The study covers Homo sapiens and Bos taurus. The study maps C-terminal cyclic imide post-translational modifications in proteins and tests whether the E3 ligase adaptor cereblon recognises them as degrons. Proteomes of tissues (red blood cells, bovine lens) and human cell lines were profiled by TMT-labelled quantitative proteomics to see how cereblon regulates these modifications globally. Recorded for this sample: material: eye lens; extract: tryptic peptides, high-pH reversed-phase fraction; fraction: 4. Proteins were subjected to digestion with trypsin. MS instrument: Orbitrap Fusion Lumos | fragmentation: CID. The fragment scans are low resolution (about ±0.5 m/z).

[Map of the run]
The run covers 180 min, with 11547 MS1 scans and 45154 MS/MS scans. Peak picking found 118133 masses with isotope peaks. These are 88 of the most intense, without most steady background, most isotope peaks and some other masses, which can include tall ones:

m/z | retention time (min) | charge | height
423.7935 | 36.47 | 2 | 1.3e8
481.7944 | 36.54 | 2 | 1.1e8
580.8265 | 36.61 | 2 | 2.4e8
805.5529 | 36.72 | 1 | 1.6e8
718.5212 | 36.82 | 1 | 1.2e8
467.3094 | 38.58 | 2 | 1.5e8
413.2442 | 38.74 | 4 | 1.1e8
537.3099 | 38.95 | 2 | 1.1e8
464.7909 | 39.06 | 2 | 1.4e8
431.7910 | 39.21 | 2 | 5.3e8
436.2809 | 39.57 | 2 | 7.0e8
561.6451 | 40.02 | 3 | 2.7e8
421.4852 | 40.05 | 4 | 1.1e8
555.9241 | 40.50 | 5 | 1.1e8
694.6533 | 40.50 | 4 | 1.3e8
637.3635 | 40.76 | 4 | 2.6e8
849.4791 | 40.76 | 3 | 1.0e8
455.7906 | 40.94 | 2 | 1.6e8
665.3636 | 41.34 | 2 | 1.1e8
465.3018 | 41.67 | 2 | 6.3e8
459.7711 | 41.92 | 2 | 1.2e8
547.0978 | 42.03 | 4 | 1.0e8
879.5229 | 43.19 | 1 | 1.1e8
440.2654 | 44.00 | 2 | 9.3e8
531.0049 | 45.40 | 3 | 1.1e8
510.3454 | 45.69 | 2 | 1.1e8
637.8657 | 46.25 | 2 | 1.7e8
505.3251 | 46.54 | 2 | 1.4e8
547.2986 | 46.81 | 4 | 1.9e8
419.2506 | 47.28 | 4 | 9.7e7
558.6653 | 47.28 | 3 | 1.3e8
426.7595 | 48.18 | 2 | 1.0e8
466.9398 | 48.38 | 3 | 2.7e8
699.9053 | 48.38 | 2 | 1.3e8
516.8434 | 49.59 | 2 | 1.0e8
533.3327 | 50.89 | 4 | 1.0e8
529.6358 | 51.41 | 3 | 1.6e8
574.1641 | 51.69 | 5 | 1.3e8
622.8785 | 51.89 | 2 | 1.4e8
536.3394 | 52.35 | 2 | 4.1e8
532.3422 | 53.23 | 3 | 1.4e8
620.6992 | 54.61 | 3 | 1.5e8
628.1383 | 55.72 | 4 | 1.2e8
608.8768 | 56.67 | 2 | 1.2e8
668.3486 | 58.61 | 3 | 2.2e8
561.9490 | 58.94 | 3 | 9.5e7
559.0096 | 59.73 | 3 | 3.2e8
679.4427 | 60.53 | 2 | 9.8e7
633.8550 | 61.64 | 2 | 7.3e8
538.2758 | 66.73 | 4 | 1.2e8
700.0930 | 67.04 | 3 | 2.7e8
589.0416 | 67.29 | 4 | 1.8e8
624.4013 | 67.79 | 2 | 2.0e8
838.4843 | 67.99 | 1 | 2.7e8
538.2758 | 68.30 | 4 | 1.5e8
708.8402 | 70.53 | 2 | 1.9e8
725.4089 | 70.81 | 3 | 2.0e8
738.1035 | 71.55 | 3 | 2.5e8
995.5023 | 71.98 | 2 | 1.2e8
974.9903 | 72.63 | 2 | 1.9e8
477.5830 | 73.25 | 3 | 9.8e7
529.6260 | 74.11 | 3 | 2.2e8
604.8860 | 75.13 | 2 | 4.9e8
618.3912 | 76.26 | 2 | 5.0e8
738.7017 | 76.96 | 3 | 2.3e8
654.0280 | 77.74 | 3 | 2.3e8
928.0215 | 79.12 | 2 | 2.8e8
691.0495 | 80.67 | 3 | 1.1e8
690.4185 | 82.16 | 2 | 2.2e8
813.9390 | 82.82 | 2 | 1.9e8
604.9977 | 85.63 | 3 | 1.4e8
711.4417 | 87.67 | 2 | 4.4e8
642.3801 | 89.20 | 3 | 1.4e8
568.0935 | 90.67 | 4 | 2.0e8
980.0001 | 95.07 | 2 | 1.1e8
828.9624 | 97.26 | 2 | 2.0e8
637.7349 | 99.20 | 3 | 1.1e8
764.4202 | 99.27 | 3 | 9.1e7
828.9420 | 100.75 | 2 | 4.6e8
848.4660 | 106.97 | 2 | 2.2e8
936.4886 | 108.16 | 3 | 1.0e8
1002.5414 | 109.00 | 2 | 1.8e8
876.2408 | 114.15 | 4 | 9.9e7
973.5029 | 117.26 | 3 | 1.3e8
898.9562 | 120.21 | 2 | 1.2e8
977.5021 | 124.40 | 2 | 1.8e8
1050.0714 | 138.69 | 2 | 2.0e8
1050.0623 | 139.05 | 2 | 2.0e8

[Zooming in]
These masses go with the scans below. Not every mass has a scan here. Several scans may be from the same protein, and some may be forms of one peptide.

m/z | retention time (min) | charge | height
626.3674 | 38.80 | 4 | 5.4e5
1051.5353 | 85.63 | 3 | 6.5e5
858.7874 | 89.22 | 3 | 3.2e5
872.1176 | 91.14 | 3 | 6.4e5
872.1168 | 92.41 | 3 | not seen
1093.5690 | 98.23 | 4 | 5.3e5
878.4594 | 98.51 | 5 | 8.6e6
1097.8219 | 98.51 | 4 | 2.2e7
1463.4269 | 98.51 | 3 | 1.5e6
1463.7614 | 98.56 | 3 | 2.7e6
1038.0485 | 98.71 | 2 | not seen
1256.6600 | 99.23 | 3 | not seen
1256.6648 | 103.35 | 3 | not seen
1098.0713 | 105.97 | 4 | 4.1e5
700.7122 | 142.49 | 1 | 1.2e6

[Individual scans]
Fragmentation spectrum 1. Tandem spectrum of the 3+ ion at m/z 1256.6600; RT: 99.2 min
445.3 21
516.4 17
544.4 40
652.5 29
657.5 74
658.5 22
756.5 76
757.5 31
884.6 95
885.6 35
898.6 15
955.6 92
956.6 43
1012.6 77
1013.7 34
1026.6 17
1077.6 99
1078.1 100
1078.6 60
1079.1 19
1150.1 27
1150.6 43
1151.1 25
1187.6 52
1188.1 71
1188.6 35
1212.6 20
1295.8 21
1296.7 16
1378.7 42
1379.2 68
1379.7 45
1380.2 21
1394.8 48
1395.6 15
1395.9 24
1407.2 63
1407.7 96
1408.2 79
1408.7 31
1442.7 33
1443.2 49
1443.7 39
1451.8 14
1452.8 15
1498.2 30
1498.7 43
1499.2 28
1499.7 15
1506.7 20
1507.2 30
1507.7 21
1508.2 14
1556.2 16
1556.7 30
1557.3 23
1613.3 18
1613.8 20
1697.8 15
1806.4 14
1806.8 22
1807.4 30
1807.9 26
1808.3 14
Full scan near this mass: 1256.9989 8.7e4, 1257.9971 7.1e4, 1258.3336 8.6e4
Ions assigned:
| m/z | ion |
|---|---|
| 652.5 | y3 +FEK[+229.1629] |
| 898.6 | y5 +FV |
| 1026.6 | y6 +Q |
| 1212.6 | y8 +GE |
| 1077.6 | y14^2 |
| 1187.6 | y16^2 +GY |
| 1378.7 | y19^2 +PWV |
| 1407.7 | y20^2 +G |
| 1443.2 | y21^2 +A |
| 1507.2 | y22^2 +Q |
| 1556.7 | y23^2 +V |
| 1613.3 | y24^2 +L |
| 445.3 | b3 +[+229.1629]-AGS |
| 544.4 | b4 +V |
| 657.5 | b5 +L |
| 756.5 | b6 +V |
| 884.6 | b7 +Q |
| 955.6 | b8 +A |
| 1012.6 | b9 +G |
| 1295.8 | b11 +PW |
| 1394.8 | b12 +V |
| 1451.8 | b13 +G |
| 1150.1 | y15-18^2 |
| 516.4 | a4 |
| 658.5 | b5+i |
| 757.5 | b6+i |
| 885.6 | b7+i |
| 956.6 | b8+i |
| 1013.7 | b9+i |
| 1296.7 | b11+i |
| 1452.8 | b13+i |
Candidate: [+229.1629]-AGSVLVQAGPWVGYE[-18.0106]QANC[+57.0215]K[+229.1629]GEQFVFEK[+229.1629]
Confidence: more likely than not, 75%
Other candidates: [+229.1629]-AGSVLVQAGPWVGYEQANC[+57.0215]K[+229.1629]GE[-18.0106]QFVFEK[+229.1629], less likely, 10%; something unlisted, less likely, 15%
From: Beta-crystallin B2 (CRYBB2, P02522)

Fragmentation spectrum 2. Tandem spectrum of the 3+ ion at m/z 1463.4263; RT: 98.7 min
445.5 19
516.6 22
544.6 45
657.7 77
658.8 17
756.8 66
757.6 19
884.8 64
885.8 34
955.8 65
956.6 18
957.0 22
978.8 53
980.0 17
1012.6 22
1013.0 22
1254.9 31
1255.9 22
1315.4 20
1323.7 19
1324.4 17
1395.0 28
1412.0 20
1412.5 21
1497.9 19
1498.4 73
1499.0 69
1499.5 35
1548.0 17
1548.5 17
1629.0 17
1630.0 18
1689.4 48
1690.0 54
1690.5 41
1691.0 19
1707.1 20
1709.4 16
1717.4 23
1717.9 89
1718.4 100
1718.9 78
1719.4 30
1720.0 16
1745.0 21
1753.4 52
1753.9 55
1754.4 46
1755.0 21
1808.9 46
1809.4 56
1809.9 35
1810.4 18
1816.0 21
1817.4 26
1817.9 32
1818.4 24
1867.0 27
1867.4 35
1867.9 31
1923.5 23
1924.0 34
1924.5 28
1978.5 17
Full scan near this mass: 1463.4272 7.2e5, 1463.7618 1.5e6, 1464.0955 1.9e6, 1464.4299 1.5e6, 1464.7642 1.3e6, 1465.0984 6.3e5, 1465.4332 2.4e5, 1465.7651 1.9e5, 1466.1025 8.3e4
Ions assigned:
| m/z | ion |
|---|---|
| 978.8 | y6 |
| 1254.9 | y8 +FE |
| 1629.0 | y11 +QFV |
| 1497.9 | y21^2 |
| 1717.4 | y25^2 |
| 1923.5 | y29^2 |
| 445.5 | b3 +[+229.1629]-AGS |
| 544.6 | b4 +V |
| 657.7 | b5 +L |
| 756.8 | b6 +V |
| 884.8 | b7 +Q |
| 955.8 | b8 +A |
| 1395.0 | b12 |
| 516.6 | a4 |
| 658.8 | b5+i |
| 757.6 | b6+i |
| 885.8 | b7+i |
| 980.0 | y6+i |
| 1255.9 | y8+i |
| 1630.0 | y11+i |
Candidate: [+229.1629]-AGSVLVQAGPWVGYEQANC[+57.0215]K[+229.1629]GEQFVFEK[+229.1629]GEYPR
Confidence: highly likely, 90%
From: Beta-crystallin B2 (CRYBB2, P02522)

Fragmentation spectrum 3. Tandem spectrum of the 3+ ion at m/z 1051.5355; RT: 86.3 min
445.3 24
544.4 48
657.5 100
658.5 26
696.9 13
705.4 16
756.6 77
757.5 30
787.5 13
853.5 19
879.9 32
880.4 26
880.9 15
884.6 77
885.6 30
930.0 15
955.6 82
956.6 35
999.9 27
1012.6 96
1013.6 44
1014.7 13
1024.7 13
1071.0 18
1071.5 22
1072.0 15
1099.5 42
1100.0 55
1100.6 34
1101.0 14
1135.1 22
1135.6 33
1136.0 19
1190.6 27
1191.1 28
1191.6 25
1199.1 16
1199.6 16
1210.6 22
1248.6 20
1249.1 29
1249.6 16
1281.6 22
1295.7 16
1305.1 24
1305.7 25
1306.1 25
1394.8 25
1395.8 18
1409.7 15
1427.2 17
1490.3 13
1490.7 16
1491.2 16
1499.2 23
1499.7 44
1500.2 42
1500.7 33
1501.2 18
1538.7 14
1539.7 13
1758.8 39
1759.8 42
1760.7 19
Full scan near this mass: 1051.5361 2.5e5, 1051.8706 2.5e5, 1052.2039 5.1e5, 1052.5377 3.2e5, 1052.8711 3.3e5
Compared with scan 2, this peptide measures about 1235.67 Da lighter. The peaks in common include scan 2's b3, b4, b5, b6, b7, b8 and b12. Shifted by that mass, divided by the ion's charge: scan 2's y21^2 to 879.9 (y13^2 here), y25^2 to 1099.5 (y17^2 here), y29^2 to 1305.7 (y21^2 here).
Ions assigned:
| m/z | ion |
|---|---|
| 1210.6 | y8 |
| 1281.6 | y9 +A |
| 1409.7 | y10 +Q |
| 705.4 | y10^2 |
| 1538.7 | y11 +E |
| 1758.8 | y13 +GY |
| 879.9 | y13^2 |
| 1071.5 | y16^2 +PWV |
| 1099.5 | y17^2 +G |
| 1135.1 | y18^2 +A |
| 1199.1 | y19^2 +Q |
| 1249.1 | y20^2 +V |
| 1305.7 | y21^2 +L |
| 1427.2 | y24^2 +GSV |
| 445.3 | b3 +[+229.1629]-AGS |
| 544.4 | b4 +V |
| 657.5 | b5 +L |
| 756.6 | b6 +V |
| 884.6 | b7 +Q |
| 955.6 | b8 +A |
| 1012.6 | b9 +G |
| 1295.7 | b11 +PW |
| 1394.8 | b12 +V |
| 658.5 | b5+i |
| 757.5 | b6+i |
| 885.6 | b7+i |
| 956.6 | b8+i |
| 1013.6 | b9+i |
| 1395.8 | b12+i |
| 1539.7 | y11+i |
| 1759.8 | y13+i |
Candidate: [+229.1629]-AGSVLVQAGPWVGYEQANC[+57.0215]K[+229.1629]GEQFV
Confidence: highly likely, 90%
From: Beta-crystallin B2 (CRYBB2, P02522)

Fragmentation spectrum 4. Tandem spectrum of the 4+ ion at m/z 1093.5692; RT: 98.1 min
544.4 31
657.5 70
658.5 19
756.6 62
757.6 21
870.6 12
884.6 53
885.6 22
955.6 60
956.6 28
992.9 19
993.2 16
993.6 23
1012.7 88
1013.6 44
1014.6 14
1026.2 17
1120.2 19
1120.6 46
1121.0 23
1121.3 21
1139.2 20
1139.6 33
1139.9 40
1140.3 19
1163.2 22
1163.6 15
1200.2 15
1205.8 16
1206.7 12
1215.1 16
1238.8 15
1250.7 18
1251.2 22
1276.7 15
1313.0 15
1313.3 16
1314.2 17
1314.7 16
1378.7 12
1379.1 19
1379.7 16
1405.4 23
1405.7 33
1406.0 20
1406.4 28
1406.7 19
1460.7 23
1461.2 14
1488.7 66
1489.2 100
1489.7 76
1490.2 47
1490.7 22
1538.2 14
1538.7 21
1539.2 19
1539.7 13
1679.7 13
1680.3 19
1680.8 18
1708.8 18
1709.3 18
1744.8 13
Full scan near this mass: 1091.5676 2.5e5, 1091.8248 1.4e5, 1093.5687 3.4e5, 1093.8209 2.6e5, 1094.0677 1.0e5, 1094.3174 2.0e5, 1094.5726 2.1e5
Ions assigned:
| m/z | ion |
|---|---|
| 1215.1 | y16^2 |
| 1250.7 | y17^2 +A |
| 1314.7 | y18^2 +Q |
| 1379.1 | y19^2 +E |
| 1460.7 | y20^2 +Y |
| 1489.2 | y21^2 +G |
| 993.2 | y21^3 |
| 1538.7 | y22^2 +V |
| 1680.3 | y24^2 +PW |
| 1120.6 | y24^3 |
| 1709.3 | y25^2 +G |
| 1139.9 | y25^3 |
| 1744.8 | y26^2 +A |
| 1163.6 | y26^3 |
| 544.4 | b4 |
| 657.5 | b5 +L |
| 756.6 | b6 +V |
| 884.6 | b7 +Q |
| 955.6 | b8 +A |
| 1012.7 | b9 +G |
| 1313.3 | b30^3 |
| 658.5 | b5+i |
| 757.6 | b6+i |
| 885.6 | b7+i |
| 956.6 | b8+i |
| 1013.6 | b9+i |
Candidate: [+229.1629]-AGSVLVQAGPWVGYEQAN[-17.0265]C[+57.0215]K[+229.1629]GEQFVFEK[+229.1629]GEYPR
Confidence: less likely, 35%
Other candidates: [+229.1629]-AGSVLVQAGPWVGYEQANC[+57.0215]K[+229.1629]GEQ[-17.0265]FVFEK[+229.1629]GEYPR, less likely, 30%; something unlisted, less likely, 35%
From: Beta-crystallin B2 (CRYBB2, P02522), if the peptide is right

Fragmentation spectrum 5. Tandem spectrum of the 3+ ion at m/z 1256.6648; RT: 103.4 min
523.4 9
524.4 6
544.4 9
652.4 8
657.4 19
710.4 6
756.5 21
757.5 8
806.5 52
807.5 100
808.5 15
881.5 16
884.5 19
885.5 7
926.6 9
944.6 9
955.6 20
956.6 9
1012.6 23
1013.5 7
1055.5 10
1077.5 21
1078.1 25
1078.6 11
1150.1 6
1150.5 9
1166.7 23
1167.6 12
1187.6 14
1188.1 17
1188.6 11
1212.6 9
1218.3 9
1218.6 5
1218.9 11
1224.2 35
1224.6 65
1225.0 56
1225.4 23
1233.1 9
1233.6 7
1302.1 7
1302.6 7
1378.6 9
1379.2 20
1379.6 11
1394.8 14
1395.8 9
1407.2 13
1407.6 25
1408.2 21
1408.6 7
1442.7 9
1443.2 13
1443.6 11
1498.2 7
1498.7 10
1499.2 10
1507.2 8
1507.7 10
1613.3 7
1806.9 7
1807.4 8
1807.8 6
Ions assigned:
| m/z | ion |
|---|---|
| 652.4 | y3 +FEK[+229.1629] |
| 1212.6 | y8 |
| 1077.5 | y14^2 |
| 1188.1 | y16^2 +GY |
| 1379.2 | y19^2 +PWV |
| 1407.6 | y20^2 +G |
| 1443.2 | y21^2 +A |
| 1507.2 | y22^2 +Q |
| 1613.3 | y24^2 +LV |
| 544.4 | b4 |
| 657.4 | b5 +L |
| 756.5 | b6 +V |
| 884.5 | b7 +Q |
| 955.6 | b8 +A |
| 1012.6 | b9 +G |
| 1394.8 | b12 +PWV |
| 807.5 | b14^2 +GY |
| 1150.1 | y15-18^2 |
| 757.5 | b6+i |
| 885.5 | b7+i |
| 956.6 | b8+i |
| 1013.5 | b9+i |
| 1395.8 | b12+i |
Candidate: [+229.1629]-AGSVLVQAGPWVGYE[-18.0106]QANC[+57.0215]K[+229.1629]GEQFVFEK[+229.1629]
Confidence: less likely, 30%
Other candidates: something unlisted, more likely than not, 70%
From: Beta-crystallin B2 (CRYBB2, P02522), if the peptide is right

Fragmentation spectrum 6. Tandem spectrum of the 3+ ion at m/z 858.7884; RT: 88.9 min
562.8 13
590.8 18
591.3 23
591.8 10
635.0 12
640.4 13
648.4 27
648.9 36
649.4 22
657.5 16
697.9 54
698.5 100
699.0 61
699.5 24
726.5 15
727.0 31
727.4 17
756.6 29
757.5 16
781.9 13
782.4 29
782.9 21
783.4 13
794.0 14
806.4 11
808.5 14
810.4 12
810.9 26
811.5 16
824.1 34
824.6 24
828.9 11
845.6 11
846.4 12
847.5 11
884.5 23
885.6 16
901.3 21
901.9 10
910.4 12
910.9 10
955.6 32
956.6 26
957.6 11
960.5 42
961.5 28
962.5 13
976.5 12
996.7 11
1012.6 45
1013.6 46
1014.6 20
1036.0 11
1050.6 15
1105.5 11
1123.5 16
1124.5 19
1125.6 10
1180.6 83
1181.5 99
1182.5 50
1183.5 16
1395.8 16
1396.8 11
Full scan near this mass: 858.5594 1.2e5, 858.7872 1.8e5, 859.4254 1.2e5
Ions assigned:
| m/z | ion |
|---|---|
| 960.5 | y6 |
| 1123.5 | y7 +Y |
| 1180.6 | y8 +G |
| 590.8 | y8^2 |
| 781.9 | y11^2 +PWV |
| 810.4 | y12^2 +G |
| 846.4 | y13^2 +A |
| 910.4 | y14^2 +Q |
| 657.5 | b5 |
| 756.6 | b6 +V |
| 884.5 | b7 +Q |
| 955.6 | b8 +A |
| 1012.6 | b9 +G |
| 648.4 | b11^2 +PW |
| 697.9 | b12^2 +V |
| 726.5 | b13^2 +G |
| 1105.5 | y7-18 |
| 757.5 | b6+i |
| 885.6 | b7+i |
| 961.5 | y6+i |
Candidate: [+229.1629]-AGSVLVQAGPWVGYE[-18.0106]QANC[+57.0215]K[+229.1629]
Confidence: less likely, 35%
Other candidates: something unlisted, more likely than not, 65%
From: Beta-crystallin B2 (CRYBB2, P02522), if the peptide is right

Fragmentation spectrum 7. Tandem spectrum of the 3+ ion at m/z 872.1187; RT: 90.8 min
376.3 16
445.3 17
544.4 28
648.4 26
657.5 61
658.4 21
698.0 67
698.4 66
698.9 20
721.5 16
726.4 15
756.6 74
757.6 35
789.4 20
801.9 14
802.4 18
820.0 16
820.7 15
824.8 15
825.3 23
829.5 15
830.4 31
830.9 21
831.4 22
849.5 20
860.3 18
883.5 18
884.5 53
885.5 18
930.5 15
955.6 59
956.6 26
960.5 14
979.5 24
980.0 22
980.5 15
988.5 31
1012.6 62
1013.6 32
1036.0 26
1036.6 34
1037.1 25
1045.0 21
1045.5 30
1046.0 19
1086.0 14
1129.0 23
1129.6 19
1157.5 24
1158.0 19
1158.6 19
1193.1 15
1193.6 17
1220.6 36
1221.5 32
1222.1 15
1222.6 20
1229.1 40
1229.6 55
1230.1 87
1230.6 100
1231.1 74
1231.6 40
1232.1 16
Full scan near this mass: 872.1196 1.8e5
Relative to scan 3, the neutral mass is about 538.25 Da lighter. Shared peaks include scan 3's b3, b4, b5, b6, b7, b8 and b9. Moved by the same mass, divided by the ion's charge: scan 3's y13 to 1220.6 (y8 here), y16^2 to 801.9 (y11^2 here), y17^2 to 830.4 (y12^2 here), y20^2 to 979.5 (y15^2 here).
Ions assigned:
| m/z | ion |
|---|---|
| 376.3 | y1 +K[+229.1629] |
| 721.5 | y4 +ANC[+57.0215] |
| 849.5 | y5 +Q |
| 1220.6 | y8 +GYE[+21.9819] |
| 801.9 | y11^2 +PWV |
| 830.4 | y12^2 +G |
| 979.5 | y15^2 +VQA |
| 1036.0 | y16^2 +L |
| 1086.0 | y17^2 +V |
| 1129.0 | y18^2 +S |
| 1157.5 | y19^2 +G |
| 445.3 | b3 +[+229.1629]-AGS |
| 544.4 | b4 +V |
| 657.5 | b5 +L |
| 756.6 | b6 +V |
| 884.5 | b7 +Q |
| 955.6 | b8 +A |
| 1012.6 | b9 +G |
| 648.4 | b11^2 +PW |
| 698.0 | b12^2 +V |
| 726.4 | b13^2 +G |
| 883.5 | b15^2 +YE[+21.9819] |
| 658.4 | b5+i |
| 757.6 | b6+i |
| 885.5 | b7+i |
| 956.6 | b8+i |
| 1013.6 | b9+i |
| 1221.5 | y8+i |
Candidate: [+229.1629]-AGSVLVQAGPWVGYEQANC[+57.0215]K[+229.1629], carrying a sodium ion in place of a proton (+21.982 Da) at an undetermined site
Confidence: highly likely, 90%
From: Beta-crystallin B2 (CRYBB2, P02522)

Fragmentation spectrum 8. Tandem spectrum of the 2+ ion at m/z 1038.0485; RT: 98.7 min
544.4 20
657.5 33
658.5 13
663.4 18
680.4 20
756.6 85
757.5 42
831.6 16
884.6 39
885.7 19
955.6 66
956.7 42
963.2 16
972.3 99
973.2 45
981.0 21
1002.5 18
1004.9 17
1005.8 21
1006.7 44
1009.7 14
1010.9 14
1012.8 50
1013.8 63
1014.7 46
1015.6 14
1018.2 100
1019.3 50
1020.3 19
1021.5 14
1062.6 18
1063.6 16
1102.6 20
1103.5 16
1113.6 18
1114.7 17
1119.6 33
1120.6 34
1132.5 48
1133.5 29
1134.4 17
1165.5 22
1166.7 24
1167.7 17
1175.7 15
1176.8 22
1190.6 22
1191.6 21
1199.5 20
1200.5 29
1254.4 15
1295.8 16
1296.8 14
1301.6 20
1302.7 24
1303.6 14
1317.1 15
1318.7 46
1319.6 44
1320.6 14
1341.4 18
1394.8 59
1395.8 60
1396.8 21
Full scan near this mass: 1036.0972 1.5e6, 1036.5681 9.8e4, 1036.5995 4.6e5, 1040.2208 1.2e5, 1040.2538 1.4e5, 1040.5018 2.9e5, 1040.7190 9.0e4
Compared with scan 3, this peptide measures about 1077.50 Da lighter. Recurring here: scan 3's b4, b5, b6, b7, b8, b9, b11 and b12.
Ions assigned:
| m/z | ion |
|---|---|
| 1063.6 | y9 |
| 1120.6 | y10 +G |
| 1191.6 | y11 +A |
| 1319.6 | y12 +Q |
| 544.4 | b4 |
| 657.5 | b5 +L |
| 756.6 | b6 +V |
| 884.6 | b7 +Q |
| 955.6 | b8 +A |
| 1012.8 | b9 +G |
| 1295.8 | b11 +PW |
| 1394.8 | b12 +V |
| 663.4 | y6-18 |
| 1102.6 | y10-18 |
| 1301.6 | y12-18 |
| 658.5 | b5+i |
| 757.5 | b6+i |
| 885.7 | b7+i |
| 956.7 | b8+i |
| 1296.8 | b11+i |
| 1320.6 | y12+i |
| 1395.8 | b12+i |
Candidate: [+229.1629]-AGSVLVQAGPWVGYEQAN
Confidence: highly likely, 85%
Other candidates: something unlisted, less likely, 15%
From: Beta-crystallin B2 (CRYBB2, P02522)

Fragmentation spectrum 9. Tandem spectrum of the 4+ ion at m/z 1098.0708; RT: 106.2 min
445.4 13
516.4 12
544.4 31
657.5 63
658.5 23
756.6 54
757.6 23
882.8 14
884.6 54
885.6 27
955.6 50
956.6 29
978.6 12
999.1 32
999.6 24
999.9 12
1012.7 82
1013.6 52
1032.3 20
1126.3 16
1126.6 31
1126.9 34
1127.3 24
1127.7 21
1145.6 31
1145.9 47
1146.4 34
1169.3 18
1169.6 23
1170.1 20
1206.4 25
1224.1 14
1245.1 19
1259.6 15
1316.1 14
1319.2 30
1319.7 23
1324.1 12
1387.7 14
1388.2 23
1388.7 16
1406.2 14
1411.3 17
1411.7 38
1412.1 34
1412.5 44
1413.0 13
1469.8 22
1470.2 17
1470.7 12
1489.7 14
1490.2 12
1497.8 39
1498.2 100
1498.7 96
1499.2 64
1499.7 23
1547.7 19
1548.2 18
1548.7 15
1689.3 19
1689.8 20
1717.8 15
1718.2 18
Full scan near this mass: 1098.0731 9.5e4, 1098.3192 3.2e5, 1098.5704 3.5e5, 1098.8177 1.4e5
Ions assigned:
| m/z | ion |
|---|---|
| 978.6 | y6 |
| 1224.1 | y16^2 |
| 1259.6 | y17^2 +A |
| 1324.1 | y18^2 +Q |
| 1388.2 | y19^2 +E |
| 1469.8 | y20^2 +Y |
| 1498.2 | y21^2 +G |
| 999.6 | y21^3 |
| 1547.7 | y22^2 +V |
| 1032.3 | y22^3 |
| 1689.8 | y24^2 +PW |
| 1126.9 | y24^3 |
| 1718.2 | y25^2 +G |
| 1145.9 | y25^3 |
| 1169.6 | y26^3 +A |
| 1245.1 | y28^3 +VQ |
| 445.4 | b3 +[+229.1629]-AGS |
| 544.4 | b4 +V |
| 657.5 | b5 +L |
| 756.6 | b6 +V |
| 884.6 | b7 +Q |
| 955.6 | b8 +A |
| 1012.7 | b9 +G |
| 1319.2 | b30^3 |
| 516.4 | a4 |
| 1316.1 | b21^2 or y30^3 |
| 658.5 | b5+i |
| 757.6 | b6+i |
| 885.6 | b7+i |
| 956.6 | b8+i |
| 1013.6 | b9+i |
Candidate: [+229.1629]-AGSVLVQAGPWVGYEQANC[+57.0215]K[+229.1629]GEQ[+0.9840]FVFEK[+229.1629]GEYPR
Confidence: about even, 45%
Other candidates: [+229.1629]-AGSVLVQAGPWVGYEQAN[+0.9840]C[+57.0215]K[+229.1629]GEQFVFEK[+229.1629]GEYPR, about even, 40%; something unlisted, less likely, 15%
From: Beta-crystallin B2 (CRYBB2, P02522)

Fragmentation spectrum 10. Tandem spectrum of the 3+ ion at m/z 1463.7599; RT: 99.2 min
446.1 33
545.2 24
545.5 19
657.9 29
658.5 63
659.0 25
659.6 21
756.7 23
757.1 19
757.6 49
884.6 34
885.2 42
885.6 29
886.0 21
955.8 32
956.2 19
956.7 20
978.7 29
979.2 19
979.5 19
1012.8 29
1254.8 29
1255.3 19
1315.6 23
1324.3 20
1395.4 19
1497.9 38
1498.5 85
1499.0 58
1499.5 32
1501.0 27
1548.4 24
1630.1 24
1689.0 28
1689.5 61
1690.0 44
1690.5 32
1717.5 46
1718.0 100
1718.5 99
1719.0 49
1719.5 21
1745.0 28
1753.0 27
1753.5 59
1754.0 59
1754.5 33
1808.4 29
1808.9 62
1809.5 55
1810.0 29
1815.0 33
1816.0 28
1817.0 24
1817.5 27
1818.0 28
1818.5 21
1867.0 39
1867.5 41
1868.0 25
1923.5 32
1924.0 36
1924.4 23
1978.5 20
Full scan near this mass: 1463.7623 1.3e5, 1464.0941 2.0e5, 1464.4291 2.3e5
Ions assigned:
| m/z | ion |
|---|---|
| 978.7 | y6 |
| 1254.8 | y8 +FE |
| 1501.0 | y10 +FV |
| 1630.1 | y11 +Q[+0.9840] |
| 1498.5 | y21^2 |
| 1689.5 | y24^2 +PWV |
| 1718.0 | y25^2 +G |
| 1753.5 | y26^2 +A |
| 1817.5 | y27^2 +Q |
| 1867.0 | y28^2 +V |
| 1924.0 | y29^2 +L |
| 756.7 | b6 |
| 884.6 | b7 +Q |
| 955.8 | b8 +A |
| 1012.8 | b9 +G |
| 1978.5 | b30^2 |
| 1808.4 | y27-18^2 |
Candidate: [+229.1629]-AGSVLVQAGPWVGYEQANC[+57.0215]K[+229.1629]GEQ[+0.9840]FVFEK[+229.1629]GEYPR
Confidence: less likely, 15%
Other candidates: [+229.1629]-AGSVLVQ[+0.9840]AGPWVGYEQANC[+57.0215]K[+229.1629]GEQFVFEK[+229.1629]GEYPR, less likely, 10%; [+229.1629]-AGSVLVQAGPWVGYEQ[+0.9840]ANC[+57.0215]K[+229.1629]GEQFVFEK[+229.1629]GEYPR, less likely, 5%; something unlisted, more likely than not, 70%
From: Beta-crystallin B2 (CRYBB2, P02522), if the peptide is right

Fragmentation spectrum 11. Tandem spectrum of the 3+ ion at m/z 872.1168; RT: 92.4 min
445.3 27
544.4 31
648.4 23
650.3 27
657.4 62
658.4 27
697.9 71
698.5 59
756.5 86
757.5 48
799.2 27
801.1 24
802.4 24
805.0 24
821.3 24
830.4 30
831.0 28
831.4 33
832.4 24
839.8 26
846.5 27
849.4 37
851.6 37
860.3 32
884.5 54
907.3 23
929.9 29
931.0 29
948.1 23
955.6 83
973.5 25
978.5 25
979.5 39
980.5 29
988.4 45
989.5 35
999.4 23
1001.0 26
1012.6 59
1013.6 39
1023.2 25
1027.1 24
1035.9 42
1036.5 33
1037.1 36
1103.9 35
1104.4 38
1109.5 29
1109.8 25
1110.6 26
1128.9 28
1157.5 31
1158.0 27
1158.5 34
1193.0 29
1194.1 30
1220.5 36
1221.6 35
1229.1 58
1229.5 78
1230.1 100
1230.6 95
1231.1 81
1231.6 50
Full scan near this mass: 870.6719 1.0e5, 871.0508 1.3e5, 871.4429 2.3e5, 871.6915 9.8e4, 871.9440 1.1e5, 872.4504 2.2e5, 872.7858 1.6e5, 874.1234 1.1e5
Same precursor as scan 7, but 2 min later. Shared peaks include that scan's b11^2, b12^2, y5, y8, y12^2, y15^2, y16^2 and y19^2.
Ions assigned:
| m/z | ion |
|---|---|
| 650.3 | y3 +NC[+57.0215]K[+229.1629] |
| 849.4 | y5 +QA |
| 1220.5 | y8 +GYE[+21.9819] |
| 830.4 | y12^2 |
| 929.9 | y14^2 +QA |
| 979.5 | y15^2 +V |
| 1035.9 | y16^2 +L |
| 1157.5 | y19^2 +GSV |
| 445.3 | b3 +[+229.1629]-AGS |
| 544.4 | b4 +V |
| 657.4 | b5 +L |
| 756.5 | b6 +V |
| 884.5 | b7 +Q |
| 955.6 | b8 +A |
| 1012.6 | b9 +G |
| 648.4 | b11^2 +PW |
| 697.9 | b12^2 +V |
| 831.4 | y5-18 |
| 1027.1 | y16-18^2 |
| 658.4 | b5+i |
| 757.5 | b6+i |
| 1013.6 | b9+i |
Candidate: [+229.1629]-AGSVLVQAGPWVGYEQANC[+57.0215]K[+229.1629] and a sodium ion in place of a proton (+21.982 Da), position not fixed by the fragments
Confidence: highly likely, 90%
From: Beta-crystallin B2 (CRYBB2, P02522)

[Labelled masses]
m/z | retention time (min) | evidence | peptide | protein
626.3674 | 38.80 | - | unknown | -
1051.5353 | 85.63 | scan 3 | [+229.1629]-AGSVLVQAGPWVGYEQANC[+57.0215]K[+229.1629]GEQFV | CRYBB2
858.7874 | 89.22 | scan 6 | [+229.1629]-AGSVLVQAGPWVGYE[-18.0106]QANC[+57.0215]K[+229.1629] (only a guess) | CRYBB2, if the peptide is right
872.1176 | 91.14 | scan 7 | [+229.1629]-AGSVLVQAGPWVGYEQANC[+57.0215]K[+229.1629] plus a sodium ion in place of a proton (+21.982 Da), site not determined | CRYBB2
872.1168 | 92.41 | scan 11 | [+229.1629]-AGSVLVQAGPWVGYEQANC[+57.0215]K[+229.1629] + a sodium ion in place of a proton (+21.982 Da) (site open) | CRYBB2
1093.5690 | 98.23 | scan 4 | [+229.1629]-AGSVLVQAGPWVGYEQAN[-17.0265]C[+57.0215]K[+229.1629]GEQFVFEK[+229.1629]GEYPR (only a guess) | CRYBB2, if the peptide is right
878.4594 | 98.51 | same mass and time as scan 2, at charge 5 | [+229.1629]-AGSVLVQAGPWVGYEQANC[+57.0215]K[+229.1629]GEQFVFEK[+229.1629]GEYPR | CRYBB2
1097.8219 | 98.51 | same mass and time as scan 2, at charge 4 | [+229.1629]-AGSVLVQAGPWVGYEQANC[+57.0215]K[+229.1629]GEQFVFEK[+229.1629]GEYPR | CRYBB2
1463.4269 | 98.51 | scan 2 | [+229.1629]-AGSVLVQAGPWVGYEQANC[+57.0215]K[+229.1629]GEQFVFEK[+229.1629]GEYPR | CRYBB2
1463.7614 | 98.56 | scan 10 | [+229.1629]-AGSVLVQAGPWVGYEQANC[+57.0215]K[+229.1629]GEQ[+0.9840]FVFEK[+229.1629]GEYPR (only a guess) | CRYBB2, if the peptide is right
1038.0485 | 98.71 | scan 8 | [+229.1629]-AGSVLVQAGPWVGYEQAN | CRYBB2
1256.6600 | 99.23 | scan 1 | [+229.1629]-AGSVLVQAGPWVGYE[-18.0106]QANC[+57.0215]K[+229.1629]GEQFVFEK[+229.1629] (site uncertain) | CRYBB2
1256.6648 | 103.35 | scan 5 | [+229.1629]-AGSVLVQAGPWVGYE[-18.0106]QANC[+57.0215]K[+229.1629]GEQFVFEK[+229.1629] (only a guess) | CRYBB2, if the peptide is right
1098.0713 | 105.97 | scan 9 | [+229.1629]-AGSVLVQAGPWVGYEQANC[+57.0215]K[+229.1629]GEQ[+0.9840]FVFEK[+229.1629]GEYPR (site uncertain) | CRYBB2
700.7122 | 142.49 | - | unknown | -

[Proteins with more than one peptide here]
- Scans 1, 2, 3, 7, 8, 9 and 11: 5 peptides of Beta-crystallin B2 (CRYBB2, P02522). These scans cover residues 49-81 of its 205 residues. Scans 4, 5, 6 and 10 may belong here too.